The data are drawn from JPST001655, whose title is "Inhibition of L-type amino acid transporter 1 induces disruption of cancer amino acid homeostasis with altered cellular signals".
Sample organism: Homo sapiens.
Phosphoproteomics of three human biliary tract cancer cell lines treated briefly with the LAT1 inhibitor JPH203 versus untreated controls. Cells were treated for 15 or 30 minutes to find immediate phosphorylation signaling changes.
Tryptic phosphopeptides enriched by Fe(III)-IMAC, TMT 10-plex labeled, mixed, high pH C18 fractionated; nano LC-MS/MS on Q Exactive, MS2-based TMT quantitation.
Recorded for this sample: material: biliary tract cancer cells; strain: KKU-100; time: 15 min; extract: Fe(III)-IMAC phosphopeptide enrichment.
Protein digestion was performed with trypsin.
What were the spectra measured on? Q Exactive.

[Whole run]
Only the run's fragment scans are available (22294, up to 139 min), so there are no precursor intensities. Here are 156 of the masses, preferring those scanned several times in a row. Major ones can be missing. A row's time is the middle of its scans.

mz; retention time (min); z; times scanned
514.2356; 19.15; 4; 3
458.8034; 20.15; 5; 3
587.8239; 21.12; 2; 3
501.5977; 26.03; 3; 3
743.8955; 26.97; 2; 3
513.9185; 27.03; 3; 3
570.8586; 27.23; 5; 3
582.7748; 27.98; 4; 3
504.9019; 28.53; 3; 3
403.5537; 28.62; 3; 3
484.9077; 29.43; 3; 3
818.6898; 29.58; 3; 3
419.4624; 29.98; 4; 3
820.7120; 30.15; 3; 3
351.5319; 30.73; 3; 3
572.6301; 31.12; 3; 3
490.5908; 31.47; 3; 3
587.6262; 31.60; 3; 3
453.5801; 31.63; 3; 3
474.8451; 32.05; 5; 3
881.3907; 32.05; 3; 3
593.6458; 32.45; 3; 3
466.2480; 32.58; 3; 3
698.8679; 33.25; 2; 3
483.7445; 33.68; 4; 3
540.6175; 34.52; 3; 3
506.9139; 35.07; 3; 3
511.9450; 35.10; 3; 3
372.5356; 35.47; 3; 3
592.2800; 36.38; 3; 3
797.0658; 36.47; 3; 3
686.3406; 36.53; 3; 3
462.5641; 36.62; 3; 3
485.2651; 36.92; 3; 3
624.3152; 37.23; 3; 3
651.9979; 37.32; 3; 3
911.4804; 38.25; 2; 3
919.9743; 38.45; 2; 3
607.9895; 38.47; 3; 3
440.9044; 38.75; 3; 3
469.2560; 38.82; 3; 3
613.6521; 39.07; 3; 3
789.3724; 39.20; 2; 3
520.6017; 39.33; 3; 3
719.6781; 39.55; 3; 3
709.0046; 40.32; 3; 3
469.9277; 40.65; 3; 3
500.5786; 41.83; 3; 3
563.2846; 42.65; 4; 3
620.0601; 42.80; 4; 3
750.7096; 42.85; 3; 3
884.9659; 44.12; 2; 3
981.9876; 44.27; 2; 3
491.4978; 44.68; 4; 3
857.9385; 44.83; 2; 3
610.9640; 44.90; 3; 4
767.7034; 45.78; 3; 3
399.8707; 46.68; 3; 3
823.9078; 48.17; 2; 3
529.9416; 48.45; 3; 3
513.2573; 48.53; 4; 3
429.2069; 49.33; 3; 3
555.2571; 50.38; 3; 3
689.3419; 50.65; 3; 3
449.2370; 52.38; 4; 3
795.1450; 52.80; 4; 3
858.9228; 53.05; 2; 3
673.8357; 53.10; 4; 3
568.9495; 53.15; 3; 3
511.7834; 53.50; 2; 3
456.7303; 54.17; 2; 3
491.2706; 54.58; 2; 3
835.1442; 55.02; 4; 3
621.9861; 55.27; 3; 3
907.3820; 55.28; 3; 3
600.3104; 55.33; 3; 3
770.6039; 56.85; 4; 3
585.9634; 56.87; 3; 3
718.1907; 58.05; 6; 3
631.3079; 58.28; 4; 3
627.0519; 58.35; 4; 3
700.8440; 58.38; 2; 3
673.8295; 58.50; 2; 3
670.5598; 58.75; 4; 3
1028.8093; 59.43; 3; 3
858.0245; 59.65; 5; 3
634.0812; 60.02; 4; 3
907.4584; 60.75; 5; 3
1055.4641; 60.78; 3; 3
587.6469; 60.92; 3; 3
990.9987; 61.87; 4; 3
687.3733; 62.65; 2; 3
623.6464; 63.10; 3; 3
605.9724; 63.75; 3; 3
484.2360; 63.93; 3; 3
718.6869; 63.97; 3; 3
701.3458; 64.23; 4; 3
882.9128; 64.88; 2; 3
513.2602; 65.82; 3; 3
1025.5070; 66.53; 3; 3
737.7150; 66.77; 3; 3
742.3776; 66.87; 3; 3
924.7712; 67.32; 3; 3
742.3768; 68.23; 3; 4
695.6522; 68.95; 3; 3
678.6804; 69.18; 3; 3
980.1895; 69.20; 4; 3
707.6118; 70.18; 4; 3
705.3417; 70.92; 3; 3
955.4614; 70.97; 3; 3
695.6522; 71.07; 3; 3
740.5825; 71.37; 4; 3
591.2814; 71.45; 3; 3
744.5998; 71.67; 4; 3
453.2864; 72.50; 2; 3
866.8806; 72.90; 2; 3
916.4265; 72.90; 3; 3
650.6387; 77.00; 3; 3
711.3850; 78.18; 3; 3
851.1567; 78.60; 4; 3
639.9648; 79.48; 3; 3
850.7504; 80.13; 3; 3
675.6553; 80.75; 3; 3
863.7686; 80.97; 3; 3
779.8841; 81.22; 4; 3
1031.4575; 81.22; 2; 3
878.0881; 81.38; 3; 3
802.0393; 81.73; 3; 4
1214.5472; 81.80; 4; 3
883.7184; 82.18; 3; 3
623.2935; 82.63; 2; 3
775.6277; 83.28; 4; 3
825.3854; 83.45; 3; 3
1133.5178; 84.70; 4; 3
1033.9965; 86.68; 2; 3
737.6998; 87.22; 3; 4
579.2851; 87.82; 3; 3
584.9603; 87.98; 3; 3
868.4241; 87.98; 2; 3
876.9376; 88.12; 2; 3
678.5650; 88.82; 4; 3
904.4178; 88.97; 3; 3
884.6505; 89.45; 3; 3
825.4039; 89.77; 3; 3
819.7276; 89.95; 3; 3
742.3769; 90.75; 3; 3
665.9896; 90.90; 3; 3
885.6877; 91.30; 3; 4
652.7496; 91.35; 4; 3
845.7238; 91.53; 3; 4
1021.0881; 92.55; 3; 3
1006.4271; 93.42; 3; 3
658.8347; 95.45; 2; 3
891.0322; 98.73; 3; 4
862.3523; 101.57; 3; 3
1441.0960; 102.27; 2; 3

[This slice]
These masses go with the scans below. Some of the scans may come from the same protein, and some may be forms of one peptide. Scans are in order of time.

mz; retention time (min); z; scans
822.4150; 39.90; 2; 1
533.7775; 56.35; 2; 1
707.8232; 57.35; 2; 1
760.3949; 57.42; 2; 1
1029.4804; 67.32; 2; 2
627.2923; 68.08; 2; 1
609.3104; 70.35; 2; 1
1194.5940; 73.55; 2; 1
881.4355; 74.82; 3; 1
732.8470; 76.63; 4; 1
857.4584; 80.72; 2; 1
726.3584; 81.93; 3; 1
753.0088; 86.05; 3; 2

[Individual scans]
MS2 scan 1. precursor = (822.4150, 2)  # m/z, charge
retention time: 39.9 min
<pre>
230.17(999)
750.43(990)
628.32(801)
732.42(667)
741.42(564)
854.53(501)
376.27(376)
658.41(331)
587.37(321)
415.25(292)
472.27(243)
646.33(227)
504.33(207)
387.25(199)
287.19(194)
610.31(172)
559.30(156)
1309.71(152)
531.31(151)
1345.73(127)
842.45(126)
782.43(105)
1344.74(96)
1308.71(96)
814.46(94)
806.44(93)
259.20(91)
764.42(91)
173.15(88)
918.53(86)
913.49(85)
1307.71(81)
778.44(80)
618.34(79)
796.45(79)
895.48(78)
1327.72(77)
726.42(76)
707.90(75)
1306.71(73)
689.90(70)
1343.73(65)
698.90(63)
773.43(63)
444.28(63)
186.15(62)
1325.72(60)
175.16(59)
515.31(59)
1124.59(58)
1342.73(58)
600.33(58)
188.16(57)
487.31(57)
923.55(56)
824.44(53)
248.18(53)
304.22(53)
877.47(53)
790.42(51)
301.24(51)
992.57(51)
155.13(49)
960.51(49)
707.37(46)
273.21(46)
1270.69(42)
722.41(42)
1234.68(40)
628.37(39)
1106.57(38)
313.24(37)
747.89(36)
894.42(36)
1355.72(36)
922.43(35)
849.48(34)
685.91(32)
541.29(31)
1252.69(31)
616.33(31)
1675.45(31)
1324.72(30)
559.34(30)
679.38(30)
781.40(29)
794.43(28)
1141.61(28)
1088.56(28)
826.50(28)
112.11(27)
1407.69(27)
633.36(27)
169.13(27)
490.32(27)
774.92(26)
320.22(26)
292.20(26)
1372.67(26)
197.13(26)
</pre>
Ranked matches:
1) [TMT6plex]-GQGSS[Phospho]PVAM[Oxidation]QK[TMT6plex] (99%)
From: Vinculin (VCL, P18206)
Annotated peaks: intact tag (230.17) | b5-H3PO4 (628.32) | y6-CH4SO (854.53) | y1 (376.27) | y4-CH4SO (658.41) | y3-CH4SO (587.37) | b2 (415.25) | b3 (472.27) | y2 (504.33) | a2 (387.25) | b1 (287.19) | b4 (559.30) | a4 (531.31) | a1 (259.20) | y6 (918.53) | b8-H3PO4 (895.48) | parent-H3PO4++ (773.43) | a3 (444.28) | y2-NH3 (487.31) | b7-H3PO4 (824.44) | parent-CH4SO++ (790.42) | y4 (722.41) | a7 (894.42) | b7 (922.43) | b4-H2O (541.29) | y3-H2O (633.36)

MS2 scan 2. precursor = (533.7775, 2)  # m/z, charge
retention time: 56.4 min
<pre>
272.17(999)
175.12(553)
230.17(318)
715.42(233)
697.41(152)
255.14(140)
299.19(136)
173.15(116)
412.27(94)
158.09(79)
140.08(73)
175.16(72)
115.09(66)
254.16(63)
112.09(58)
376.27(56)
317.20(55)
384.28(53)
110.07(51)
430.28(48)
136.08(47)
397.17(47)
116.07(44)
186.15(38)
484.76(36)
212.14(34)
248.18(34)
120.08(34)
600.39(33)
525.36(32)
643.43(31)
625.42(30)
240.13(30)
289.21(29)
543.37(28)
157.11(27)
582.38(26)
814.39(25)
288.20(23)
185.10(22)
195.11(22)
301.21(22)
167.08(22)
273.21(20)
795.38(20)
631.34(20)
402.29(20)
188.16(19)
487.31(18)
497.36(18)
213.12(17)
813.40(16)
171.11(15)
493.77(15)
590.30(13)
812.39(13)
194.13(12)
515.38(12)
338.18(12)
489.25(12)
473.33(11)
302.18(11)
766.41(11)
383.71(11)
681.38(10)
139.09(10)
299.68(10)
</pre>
Ranked matches:
1) [TMT6plex]-S[Phospho]LLGDPR (99%)
From: Junction-mediating and -regulatory protein (JMY, Q8N9B5)
Annotated peaks: y2 (272.17) | y1 (175.12) | intact tag (230.17) | b5-H3PO4 (697.41) | y2-NH3 (255.14) | b2-H3PO4 (412.27) | y1-NH3 (158.09) | y2-H2O (254.16) | immonium R-NH3 (112.09) | b1 (397.17) | b3-H3PO4 (525.36) | y1-H2O (157.11) | b4-H3PO4 (582.38) | b5 (795.38) | int LG (171.11)

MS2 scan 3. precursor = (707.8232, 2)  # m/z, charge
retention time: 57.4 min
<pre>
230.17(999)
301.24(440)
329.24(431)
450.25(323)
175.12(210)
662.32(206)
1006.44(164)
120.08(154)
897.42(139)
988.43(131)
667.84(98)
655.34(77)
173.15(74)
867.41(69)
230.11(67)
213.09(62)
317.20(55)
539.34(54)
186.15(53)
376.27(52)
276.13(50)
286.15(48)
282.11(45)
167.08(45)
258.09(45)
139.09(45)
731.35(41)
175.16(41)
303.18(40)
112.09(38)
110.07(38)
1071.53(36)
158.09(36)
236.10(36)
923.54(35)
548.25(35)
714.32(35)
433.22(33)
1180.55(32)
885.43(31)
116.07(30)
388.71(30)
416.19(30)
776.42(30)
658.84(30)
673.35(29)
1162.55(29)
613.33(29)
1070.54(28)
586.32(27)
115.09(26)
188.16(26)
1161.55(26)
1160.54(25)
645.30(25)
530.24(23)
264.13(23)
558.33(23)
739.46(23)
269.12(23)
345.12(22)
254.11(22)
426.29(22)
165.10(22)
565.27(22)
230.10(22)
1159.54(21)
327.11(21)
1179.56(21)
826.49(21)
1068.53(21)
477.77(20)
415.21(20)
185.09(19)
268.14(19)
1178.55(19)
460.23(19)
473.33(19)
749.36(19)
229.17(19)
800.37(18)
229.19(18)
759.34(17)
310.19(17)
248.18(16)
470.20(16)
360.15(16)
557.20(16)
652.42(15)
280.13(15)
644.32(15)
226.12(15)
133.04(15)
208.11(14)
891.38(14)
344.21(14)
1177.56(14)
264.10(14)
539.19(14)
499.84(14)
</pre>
Ranked matches:
1) [TMT6plex]-VPC[Carbamidomethyl]S[Phospho]PDFQR (99%)
From: Very large A-kinase anchor protein (CRYBG3, Q68DQ2)
Annotated peaks: intact tag (230.17) | a1 (301.24) | b1 (329.24) | y3 (450.25) | y1 (175.12) | y5 (662.32) | immonium F (120.08) | y8-H3PO4 (988.43) | b4-H3PO4 (655.34) | int PD (213.09) | int FQ (276.13) | y2-NH3 (286.15) | int PC[Carbamidomethyl] (258.09) | y6-H3PO4 (731.35) | y2 (303.18) | immonium R-NH3 (112.09) | y1-NH3 (158.09) | y4-NH3 (548.25) | y3-NH3 (433.22) | parent-H3PO4++ (658.84) | b3 (586.32) | y5-NH3 (645.30) | a3 (558.33) | b2 (426.29) | y4 (565.27) | int PC[Carbamidomethyl]-CO (230.10) | int PD-CO (185.09) | int PDF (360.15) | y5-H2O (644.32) | immonium C(cam) (133.04) | y7-H3PO4 (891.38)

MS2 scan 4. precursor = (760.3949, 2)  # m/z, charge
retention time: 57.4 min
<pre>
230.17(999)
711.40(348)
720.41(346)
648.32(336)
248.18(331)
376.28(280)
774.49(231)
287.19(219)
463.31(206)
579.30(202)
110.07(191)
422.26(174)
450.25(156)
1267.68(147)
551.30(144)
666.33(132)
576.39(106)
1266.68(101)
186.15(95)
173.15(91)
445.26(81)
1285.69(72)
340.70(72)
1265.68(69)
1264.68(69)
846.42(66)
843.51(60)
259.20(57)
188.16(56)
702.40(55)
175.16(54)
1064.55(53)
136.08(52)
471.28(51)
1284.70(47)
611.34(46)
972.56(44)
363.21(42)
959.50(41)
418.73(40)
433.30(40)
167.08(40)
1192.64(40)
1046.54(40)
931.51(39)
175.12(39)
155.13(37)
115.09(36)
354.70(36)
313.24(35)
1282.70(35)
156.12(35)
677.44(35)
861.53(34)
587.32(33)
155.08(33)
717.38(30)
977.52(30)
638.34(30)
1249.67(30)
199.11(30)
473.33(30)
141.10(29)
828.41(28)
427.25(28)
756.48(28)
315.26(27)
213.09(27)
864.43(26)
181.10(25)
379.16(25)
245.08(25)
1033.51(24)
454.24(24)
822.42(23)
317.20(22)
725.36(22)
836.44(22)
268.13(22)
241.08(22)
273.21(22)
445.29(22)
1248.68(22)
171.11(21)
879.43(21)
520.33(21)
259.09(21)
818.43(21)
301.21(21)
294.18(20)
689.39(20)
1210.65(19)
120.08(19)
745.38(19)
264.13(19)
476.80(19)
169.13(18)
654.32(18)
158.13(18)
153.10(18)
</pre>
Ranked matches:
1) [TMT6plex]-GYES[Phospho]PTLSK[TMT6plex] (98%)
From: Very large A-kinase anchor protein (CRYBG3, Q68DQ2)
Annotated peaks: intact tag (230.17) | parent-H3PO4++ (711.40) | b4-H3PO4 (648.32) | y1 (376.28) | y5 (774.49) | b1 (287.19) | y2 (463.31) | b3 (579.30) | a2 (422.26) | b2 (450.25) | a3 (551.30) | y3 (576.39) | b6-H3PO4 (846.42) | y6-H3PO4 (843.51) | a1 (259.20) | immonium Y (136.08) | y7-H3PO4 (972.56) | b7-H3PO4 (959.50) | b8-H3PO4 (1046.54) | y4 (677.44) | y5-H2O (756.48) | y2-H2O (445.29)

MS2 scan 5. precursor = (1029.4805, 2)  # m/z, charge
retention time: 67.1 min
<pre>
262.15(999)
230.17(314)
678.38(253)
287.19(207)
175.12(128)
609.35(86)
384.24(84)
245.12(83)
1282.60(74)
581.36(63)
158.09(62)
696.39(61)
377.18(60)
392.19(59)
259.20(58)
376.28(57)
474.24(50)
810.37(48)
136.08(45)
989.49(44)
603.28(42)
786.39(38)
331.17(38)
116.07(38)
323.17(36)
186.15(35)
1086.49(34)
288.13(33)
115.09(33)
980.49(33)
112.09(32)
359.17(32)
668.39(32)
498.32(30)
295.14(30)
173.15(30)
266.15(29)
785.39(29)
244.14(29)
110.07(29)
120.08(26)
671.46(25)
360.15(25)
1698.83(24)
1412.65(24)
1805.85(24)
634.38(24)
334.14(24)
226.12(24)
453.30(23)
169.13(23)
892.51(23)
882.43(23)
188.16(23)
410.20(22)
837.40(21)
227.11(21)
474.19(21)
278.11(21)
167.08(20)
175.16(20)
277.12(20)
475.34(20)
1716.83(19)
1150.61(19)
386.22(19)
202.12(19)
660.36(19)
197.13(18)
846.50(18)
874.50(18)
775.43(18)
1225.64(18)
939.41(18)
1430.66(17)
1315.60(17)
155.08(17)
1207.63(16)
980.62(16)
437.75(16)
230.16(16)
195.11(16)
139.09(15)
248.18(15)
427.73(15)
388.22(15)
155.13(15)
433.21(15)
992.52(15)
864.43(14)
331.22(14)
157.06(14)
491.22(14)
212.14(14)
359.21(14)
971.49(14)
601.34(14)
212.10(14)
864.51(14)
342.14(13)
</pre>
Ranked matches:
1) [TMT6plex]-GPPQSPVFEGVY[Phospho]NN[Deamidated]SR (90%)
From: Ataxin-2-like protein (ATXN2L, Q8WWM7)
Annotated peaks: y2 (262.15) | intact tag (230.17) | b5-H2O (678.38) | b1 (287.19) | y1 (175.12) | b4 (609.35) | b2 (384.24) | y2-NH3 (245.12) | a4 (581.36) | y1-NH3 (158.09) | b5 (696.39) | y3 (377.18) | a1 (259.20) | immonium Y (136.08) | int PPQ (323.17) | parent-H3PO4++ (980.49) | immonium R-NH3 (112.09) | y3-H2O (359.17) | a5 (668.39) | y2-H2O (244.14) | immonium F (120.08) | y3-NH3 (360.15) | int FEG (334.14) | int PQ (226.12) | a3 (453.30) | int PV-CO (169.13) | b7 (892.51) | int PPQS (410.20) | y4-NH3 (474.19) | int FE (277.12) | b9-H2O (1150.61) | int PV (197.13) | b7-H2O (874.50) | b6-H2O (775.43) | b10 (1225.64) | b10-H2O (1207.63) | int PP (195.11) | int VFEG (433.21) | y4 (491.22) | a7 (864.51)

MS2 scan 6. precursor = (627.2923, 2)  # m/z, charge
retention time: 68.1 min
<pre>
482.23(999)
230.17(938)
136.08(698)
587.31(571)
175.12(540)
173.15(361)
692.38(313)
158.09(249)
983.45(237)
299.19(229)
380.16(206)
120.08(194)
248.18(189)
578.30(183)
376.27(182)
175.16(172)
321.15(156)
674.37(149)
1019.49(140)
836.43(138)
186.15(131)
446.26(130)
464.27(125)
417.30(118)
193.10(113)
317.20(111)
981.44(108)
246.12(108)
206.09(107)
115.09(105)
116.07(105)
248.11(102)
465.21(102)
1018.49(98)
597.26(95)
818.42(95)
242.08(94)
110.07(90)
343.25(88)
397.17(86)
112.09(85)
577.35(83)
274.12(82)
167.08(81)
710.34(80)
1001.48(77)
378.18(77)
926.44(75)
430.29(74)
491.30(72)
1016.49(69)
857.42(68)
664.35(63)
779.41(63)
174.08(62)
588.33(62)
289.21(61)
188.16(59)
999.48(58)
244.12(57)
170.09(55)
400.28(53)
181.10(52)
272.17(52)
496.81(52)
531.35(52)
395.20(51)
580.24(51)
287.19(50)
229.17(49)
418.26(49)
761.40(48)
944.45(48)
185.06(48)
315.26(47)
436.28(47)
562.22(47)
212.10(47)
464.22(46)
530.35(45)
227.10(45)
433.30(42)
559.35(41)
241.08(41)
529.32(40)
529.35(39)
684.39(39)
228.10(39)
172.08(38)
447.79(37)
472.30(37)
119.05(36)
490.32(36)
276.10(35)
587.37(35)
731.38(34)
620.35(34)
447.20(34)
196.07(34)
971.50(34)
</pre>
Ranked matches:
1) [TMT6plex]-S[Phospho]FLDSGYR (99%)
From: Vinculin (VCL, P18206)
Annotated peaks: y4 (482.23) | intact tag (230.17) | immonium Y (136.08) | y1 (175.12) | y1-NH3 (158.09) | immonium F (120.08) | parent-H3PO4++ (578.30) | y2-NH3 (321.15) | b4-H3PO4 (674.37) | b2-H3PO4 (446.26) | y4-NH3 (465.21) | y5 (597.26) | b6-H3PO4 (818.42) | b1 (397.17) | immonium R-NH3 (112.09) | y6 (710.34) | y3-NH3 (378.18) | y7 (857.42) | y3 (395.20) | y5-NH3 (580.24) | b5-H3PO4 (761.40) | y4-H2O (464.22) | b3-H3PO4 (559.35)

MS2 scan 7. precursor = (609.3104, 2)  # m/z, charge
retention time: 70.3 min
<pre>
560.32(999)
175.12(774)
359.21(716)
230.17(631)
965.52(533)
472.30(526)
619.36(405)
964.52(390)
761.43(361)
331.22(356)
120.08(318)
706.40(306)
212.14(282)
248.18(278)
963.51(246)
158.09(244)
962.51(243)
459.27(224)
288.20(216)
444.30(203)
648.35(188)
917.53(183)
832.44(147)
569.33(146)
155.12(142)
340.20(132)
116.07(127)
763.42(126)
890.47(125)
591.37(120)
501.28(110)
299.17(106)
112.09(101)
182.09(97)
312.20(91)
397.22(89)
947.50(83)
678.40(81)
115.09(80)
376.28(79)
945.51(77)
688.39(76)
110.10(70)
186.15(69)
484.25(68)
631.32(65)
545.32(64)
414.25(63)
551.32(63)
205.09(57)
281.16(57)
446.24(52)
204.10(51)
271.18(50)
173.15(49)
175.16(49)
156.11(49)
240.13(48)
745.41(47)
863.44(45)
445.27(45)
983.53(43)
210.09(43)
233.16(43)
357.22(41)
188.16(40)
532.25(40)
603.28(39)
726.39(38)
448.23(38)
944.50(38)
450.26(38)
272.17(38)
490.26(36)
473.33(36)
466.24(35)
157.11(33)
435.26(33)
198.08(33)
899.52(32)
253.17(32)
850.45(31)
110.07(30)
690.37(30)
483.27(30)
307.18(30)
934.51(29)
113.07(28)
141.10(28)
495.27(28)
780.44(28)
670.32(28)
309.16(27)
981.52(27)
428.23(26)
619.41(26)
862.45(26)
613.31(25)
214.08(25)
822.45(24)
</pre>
Ranked matches:
1) [TMT6plex]-EIFSGS[Phospho]LR (99%)
From: Very large A-kinase anchor protein (CRYBG3, Q68DQ2)
Annotated peaks: parent-H3PO4++ (560.32) | y1 (175.12) | b1 (359.21) | intact tag (230.17) | b2 (472.30) | b3 (619.36) | y7-H3PO4 (761.43) | a1 (331.22) | immonium F (120.08) | b4 (706.40) | y1-NH3 (158.09) | y2 (288.20) | a2 (444.30) | y6-H3PO4 (648.35) | b6-H3PO4 (832.44) | b5 (763.42) | a3 (591.37) | y5-H3PO4 (501.28) | immonium R-NH3 (112.09) | a4 (678.40) | b7-H3PO4 (945.51) | b4-H2O (688.39) | y4-H3PO4 (414.25) | y2-NH3 (271.18) | b5-H2O (745.41) | y3-H3PO4 (357.22) | y1-H2O (157.11)

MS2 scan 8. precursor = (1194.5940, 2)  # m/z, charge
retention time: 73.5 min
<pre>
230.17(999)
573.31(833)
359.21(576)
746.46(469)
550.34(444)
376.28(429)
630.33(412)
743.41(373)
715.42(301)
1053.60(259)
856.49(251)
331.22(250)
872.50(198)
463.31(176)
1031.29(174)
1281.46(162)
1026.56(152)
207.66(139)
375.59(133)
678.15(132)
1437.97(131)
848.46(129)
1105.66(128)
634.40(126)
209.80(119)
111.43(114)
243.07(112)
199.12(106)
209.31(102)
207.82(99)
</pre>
Ranked matches:
1) [TMT6plex]-EVDGLLTSEPM[Oxidation]GS[Phospho]PVSSK[TMT6plex] with an M+1 precursor (95%)
From: Ataxin-2-like protein (ATXN2L, Q8WWM7)
Annotated peaks: intact tag (230.17) | b3 (573.31) | b1 (359.21) | y5 (746.46) | y3 (550.34) | y1 (376.28) | b4 (630.33) | b5 (743.41) | a5 (715.42) | b6 (856.49) | a1 (331.22) | y7-H3PO4 (872.50) | y2 (463.31) | b8-H2O (1026.56)

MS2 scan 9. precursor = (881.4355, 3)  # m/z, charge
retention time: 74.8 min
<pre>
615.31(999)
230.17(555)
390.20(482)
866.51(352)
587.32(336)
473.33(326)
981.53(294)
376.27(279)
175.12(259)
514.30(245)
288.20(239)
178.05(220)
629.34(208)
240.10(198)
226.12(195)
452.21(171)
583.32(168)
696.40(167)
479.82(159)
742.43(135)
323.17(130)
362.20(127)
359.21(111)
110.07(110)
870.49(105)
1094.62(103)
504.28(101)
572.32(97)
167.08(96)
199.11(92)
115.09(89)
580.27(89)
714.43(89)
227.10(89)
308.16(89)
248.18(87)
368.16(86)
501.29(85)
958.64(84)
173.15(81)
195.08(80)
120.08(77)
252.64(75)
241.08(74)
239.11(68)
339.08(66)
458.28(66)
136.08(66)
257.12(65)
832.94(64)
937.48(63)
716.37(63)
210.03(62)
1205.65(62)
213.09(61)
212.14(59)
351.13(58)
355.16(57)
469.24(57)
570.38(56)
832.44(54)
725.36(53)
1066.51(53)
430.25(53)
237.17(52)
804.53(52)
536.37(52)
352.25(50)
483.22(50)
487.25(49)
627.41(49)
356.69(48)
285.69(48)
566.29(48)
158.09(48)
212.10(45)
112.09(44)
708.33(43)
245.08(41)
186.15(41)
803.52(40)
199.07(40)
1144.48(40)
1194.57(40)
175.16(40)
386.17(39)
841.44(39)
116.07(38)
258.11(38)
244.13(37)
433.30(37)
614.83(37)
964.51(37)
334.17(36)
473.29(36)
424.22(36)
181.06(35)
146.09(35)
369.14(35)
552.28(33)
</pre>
Ranked matches:
1) [TMT6plex]-C[Carbamidomethyl]PQPPQEQQQLN[Deamidated]GLIS[Phospho]PELR (90%)
From: N-alpha-acetyltransferase 30 (NAA30, Q147X3)
Annotated peaks: b3 (615.31) | intact tag (230.17) | b1 (390.20) | y8-H3PO4 (866.51) | a3 (587.32) | y9-H3PO4 (981.53) | y1 (175.12) | y4 (514.30) | y2 (288.20) | int PPQE (452.21) | y5-H3PO4 (583.32) | y6-H3PO4 (696.40) | int PQP (323.17) | a1 (362.20) | y10-H3PO4 (1094.62) | int PPQEQ (580.27) | int QEQ-H2O (368.16) | b6 (937.48) | int PQE (355.16) | b2-H2O (469.24) | b7 (1066.51) | int PQEQ (483.22) | b2 (487.25) | y1-NH3 (158.09) | immonium R-NH3 (112.09) | int PPQEQQ (708.33) | b8 (1194.57) | int QEQ (386.17)

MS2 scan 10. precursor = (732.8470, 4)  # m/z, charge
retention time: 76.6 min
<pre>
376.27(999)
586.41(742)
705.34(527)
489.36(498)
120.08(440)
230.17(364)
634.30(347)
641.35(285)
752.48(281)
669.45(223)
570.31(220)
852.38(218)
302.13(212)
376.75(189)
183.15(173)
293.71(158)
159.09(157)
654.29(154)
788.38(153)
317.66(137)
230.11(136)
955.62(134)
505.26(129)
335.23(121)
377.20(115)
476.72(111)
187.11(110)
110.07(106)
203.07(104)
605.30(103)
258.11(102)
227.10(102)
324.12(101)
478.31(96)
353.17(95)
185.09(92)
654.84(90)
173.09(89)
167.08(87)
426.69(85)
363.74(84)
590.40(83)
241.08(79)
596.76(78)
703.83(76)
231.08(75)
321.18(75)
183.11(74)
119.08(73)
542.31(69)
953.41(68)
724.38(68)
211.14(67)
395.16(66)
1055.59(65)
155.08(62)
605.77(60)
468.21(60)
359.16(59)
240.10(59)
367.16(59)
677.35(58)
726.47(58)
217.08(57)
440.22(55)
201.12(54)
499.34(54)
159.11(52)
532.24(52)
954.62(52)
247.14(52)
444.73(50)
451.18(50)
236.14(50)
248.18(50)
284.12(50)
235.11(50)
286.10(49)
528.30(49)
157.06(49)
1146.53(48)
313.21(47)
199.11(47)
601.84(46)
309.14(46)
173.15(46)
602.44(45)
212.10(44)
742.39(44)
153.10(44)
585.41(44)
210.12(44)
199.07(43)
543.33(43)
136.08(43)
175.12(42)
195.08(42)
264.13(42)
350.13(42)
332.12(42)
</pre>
Ranked matches:
1) [TMT6plex]-M[Oxidation]QEAM[Oxidation]TQEVSDVFSDTTT[Phospho]PIK[TMT6plex] (90%)
2) [TMT6plex]-M[Oxidation]QEAM[Oxidation]T[Phospho]QEVSDVFSDTTTPIK[TMT6plex] (5%)
From: Vinculin (VCL, P18206)
Annotated peaks for the first candidate: y1 (376.27) | y3 (586.41) | b4 (705.34) | y2 (489.36) | immonium F (120.08) | intact tag (230.17) | b3 (634.30) | b4-CH4SO (641.35) | y4-H3PO4 (669.45) | b3-CH4SO (570.31) | b5 (852.38) | int VSD (302.13) | y3++ (293.71) | b5-CH4SO (788.38) | b2 (505.26) | y4-H3PO4++ (335.23) | b1 (377.20) | int TQE (359.16) | a4 (677.35) | int FSDT (451.18) | int VSD-H2O (284.12) | b8-CH4SO (1146.53) | int FSD (350.13) | int FSD-H2O (332.12)

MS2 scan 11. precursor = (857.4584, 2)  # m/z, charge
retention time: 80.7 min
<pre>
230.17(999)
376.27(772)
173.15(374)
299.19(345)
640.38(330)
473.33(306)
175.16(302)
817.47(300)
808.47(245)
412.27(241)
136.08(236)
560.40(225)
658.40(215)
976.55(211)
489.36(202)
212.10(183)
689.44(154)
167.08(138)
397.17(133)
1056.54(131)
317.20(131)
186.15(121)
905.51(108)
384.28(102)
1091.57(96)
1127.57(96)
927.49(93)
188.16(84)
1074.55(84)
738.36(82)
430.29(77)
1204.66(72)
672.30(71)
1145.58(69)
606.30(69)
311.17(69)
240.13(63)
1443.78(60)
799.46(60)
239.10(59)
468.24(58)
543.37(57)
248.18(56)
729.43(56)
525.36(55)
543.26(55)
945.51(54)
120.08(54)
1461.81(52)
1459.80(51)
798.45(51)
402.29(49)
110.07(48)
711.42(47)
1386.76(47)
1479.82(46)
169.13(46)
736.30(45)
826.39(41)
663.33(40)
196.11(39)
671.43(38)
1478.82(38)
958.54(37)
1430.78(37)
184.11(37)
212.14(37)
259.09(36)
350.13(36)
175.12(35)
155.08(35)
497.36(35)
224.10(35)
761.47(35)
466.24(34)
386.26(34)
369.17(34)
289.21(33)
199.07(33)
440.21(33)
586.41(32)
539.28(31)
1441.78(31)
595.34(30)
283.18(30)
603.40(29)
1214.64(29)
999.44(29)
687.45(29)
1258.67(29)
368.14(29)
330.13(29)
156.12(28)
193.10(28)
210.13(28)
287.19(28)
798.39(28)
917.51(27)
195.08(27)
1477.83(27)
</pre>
Ranked matches:
1) [TMT6plex]-S[Phospho]LLDASEEAIK[TMT6plex] (99%)
From: Vinculin (VCL, P18206)
Annotated peaks: intact tag (230.17) | y1 (376.27) | b4-H3PO4 (640.38) | parent-H3PO4++ (808.47) | b2-H3PO4 (412.27) | y3 (560.40) | y7 (976.55) | y2 (489.36) | y4 (689.44) | b1 (397.17) | b8-H3PO4 (1056.54) | y6 (905.51) | y8 (1091.57) | b9-H3PO4 (1127.57) | b7-H3PO4 (927.49) | y8-NH3 (1074.55) | b4 (738.36) | y9 (1204.66) | y3-NH3 (543.37) | b3-H3PO4 (525.36) | b6-H3PO4 (798.45) | b5-H3PO4 (711.42) | y4-H2O (671.43) | y7-H2O (958.54) | a1 (369.17) | a3 (595.34) | int EEA (330.13)

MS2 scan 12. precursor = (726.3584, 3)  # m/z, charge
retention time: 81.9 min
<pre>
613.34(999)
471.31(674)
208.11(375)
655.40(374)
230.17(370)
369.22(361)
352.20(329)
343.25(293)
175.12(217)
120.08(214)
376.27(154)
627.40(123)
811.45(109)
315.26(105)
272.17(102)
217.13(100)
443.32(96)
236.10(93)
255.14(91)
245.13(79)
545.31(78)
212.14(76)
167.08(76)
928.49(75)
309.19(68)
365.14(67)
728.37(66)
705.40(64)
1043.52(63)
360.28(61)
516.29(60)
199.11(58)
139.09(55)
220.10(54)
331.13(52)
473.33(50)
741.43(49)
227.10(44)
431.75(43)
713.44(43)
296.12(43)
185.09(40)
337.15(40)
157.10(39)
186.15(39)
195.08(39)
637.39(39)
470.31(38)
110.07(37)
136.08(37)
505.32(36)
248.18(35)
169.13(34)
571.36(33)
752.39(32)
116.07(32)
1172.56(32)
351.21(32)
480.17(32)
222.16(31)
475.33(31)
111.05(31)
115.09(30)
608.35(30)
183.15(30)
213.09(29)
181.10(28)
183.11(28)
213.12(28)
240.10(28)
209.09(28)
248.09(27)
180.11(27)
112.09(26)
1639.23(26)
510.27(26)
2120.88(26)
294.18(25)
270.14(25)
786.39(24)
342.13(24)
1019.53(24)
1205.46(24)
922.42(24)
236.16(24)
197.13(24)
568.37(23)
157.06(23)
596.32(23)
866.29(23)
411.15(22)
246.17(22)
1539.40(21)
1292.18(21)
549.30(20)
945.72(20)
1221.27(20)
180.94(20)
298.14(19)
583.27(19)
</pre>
Ranked matches:
1) [TMT6plex]-LQPSSS[Phospho]PENSLDPFPPR (70%)
2) [TMT6plex]-LQPSS[Phospho]SPENSLDPFPPR (15%)
From: Ataxin-2-like protein (ATXN2L, Q8WWM7)
Annotated peaks for the first candidate: y5 (613.34) | b2 (471.31) | b4 (655.40) | intact tag (230.17) | y3 (369.22) | y3-NH3 (352.20) | b1 (343.25) | y1 (175.12) | immonium F (120.08) | a4 (627.40) | b6-H3PO4 (811.45) | a1 (315.26) | y2 (272.17) | int PF-CO (217.13) | a2 (443.32) | y2-NH3 (255.14) | int PF (245.13) | int PS-H2O (167.08) | y8 (928.49) | y6 (728.37) | y4 (516.29) | int PE-CO (199.11) | int PE (227.10) | int PS (185.09) | int PS-CO (157.10) | b4-H2O (637.39) | y3-H2O (351.21) | int DP (213.09) | int PE-H2O (209.09) | immonium R-NH3 (112.09) | b3 (568.37) | y5-NH3 (596.32)

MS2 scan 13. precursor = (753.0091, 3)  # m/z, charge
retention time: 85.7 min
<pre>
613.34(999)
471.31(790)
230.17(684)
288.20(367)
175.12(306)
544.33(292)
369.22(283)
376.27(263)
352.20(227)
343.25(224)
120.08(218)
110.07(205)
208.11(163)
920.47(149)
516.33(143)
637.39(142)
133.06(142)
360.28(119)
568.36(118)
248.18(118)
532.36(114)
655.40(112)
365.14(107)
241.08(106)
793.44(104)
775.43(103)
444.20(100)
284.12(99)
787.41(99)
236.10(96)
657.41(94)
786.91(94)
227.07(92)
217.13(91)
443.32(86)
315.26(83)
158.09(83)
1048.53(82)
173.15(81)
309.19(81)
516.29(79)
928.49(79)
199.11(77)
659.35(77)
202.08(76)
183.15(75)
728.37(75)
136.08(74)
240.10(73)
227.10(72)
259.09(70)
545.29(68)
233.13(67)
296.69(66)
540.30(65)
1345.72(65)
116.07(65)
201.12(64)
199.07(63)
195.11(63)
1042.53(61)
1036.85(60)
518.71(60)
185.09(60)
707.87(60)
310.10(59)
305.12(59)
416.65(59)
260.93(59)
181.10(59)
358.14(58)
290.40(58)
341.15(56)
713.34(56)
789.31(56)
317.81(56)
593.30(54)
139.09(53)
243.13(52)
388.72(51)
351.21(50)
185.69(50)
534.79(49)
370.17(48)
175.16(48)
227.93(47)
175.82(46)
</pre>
Ranked matches:
1) [TMT6plex]-LQPSS[Phospho]S[Phospho]PENSLDPFPPR (90%)
2) [TMT6plex]-LQPS[Phospho]SS[Phospho]PENSLDPFPPR (5%)
From: Ataxin-2-like protein (ATXN2L, Q8WWM7)
Annotated peaks for the first candidate: y5 (613.34) | b2 (471.31) | intact tag (230.17) | y1 (175.12) | y3 (369.22) | y3-NH3 (352.20) | b1 (343.25) | immonium F (120.08) | b4-H2O (637.39) | b3 (568.36) | b4 (655.40) | a2 (443.32) | a1 (315.26) | y1-NH3 (158.09) | y4 (516.29) | y8 (928.49) | y6 (728.37) | y9 (1042.53) | int PEN (341.15) | y3-H2O (351.21)

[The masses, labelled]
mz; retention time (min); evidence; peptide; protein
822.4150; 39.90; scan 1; [TMT6plex]-GQGSS[Phospho]PVAM[Oxidation]QK[TMT6plex]; VCL
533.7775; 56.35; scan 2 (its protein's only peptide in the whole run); [TMT6plex]-S[Phospho]LLGDPR; JMY (rests on one peptide)
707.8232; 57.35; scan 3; [TMT6plex]-VPC[Carbamidomethyl]S[Phospho]PDFQR; CRYBG3
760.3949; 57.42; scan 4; [TMT6plex]-GYES[Phospho]PTLSK[TMT6plex]; CRYBG3
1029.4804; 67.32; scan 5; [TMT6plex]-GPPQSPVFEGVY[Phospho]NN[Deamidated]SR; ATXN2L
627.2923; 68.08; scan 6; [TMT6plex]-S[Phospho]FLDSGYR; VCL
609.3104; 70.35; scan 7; [TMT6plex]-EIFSGS[Phospho]LR; CRYBG3
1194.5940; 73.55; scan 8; [TMT6plex]-EVDGLLTSEPM[Oxidation]GS[Phospho]PVSSK[TMT6plex] with an M+1 precursor; ATXN2L
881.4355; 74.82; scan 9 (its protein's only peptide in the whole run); [TMT6plex]-C[Carbamidomethyl]PQPPQEQQQLN[Deamidated]GLIS[Phospho]PELR; NAA30 (rests on one peptide)
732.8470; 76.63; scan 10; [TMT6plex]-M[Oxidation]QEAM[Oxidation]TQEVSDVFSDTTT[Phospho]PIK[TMT6plex] (site uncertain); VCL
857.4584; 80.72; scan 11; [TMT6plex]-S[Phospho]LLDASEEAIK[TMT6plex]; VCL
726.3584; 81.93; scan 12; [TMT6plex]-LQPSSS[Phospho]PENSLDPFPPR (site uncertain); ATXN2L
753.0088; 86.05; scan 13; [TMT6plex]-LQPSS[Phospho]S[Phospho]PENSLDPFPPR (site uncertain); ATXN2L

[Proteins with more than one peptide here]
- Scans 1, 6, 10 and 11: 4 peptides of Vinculin (VCL, P18206). These scans cover residues 342-352, 587-607, 721-731 and 816-823 of its 1134 residues.
- Scans 3, 4 and 7: 3 peptides of Very large A-kinase anchor protein (CRYBG3, Q68DQ2). These scans cover residues 172-179, 392-400 and 1931-1939 of its 2970 residues.
- Scans 5, 8, 12 and 13: 3 peptides of Ataxin-2-like protein (ATXN2L, Q8WWM7). These scans cover residues 107-122, 554-570 and 582-599 of its 1075 residues.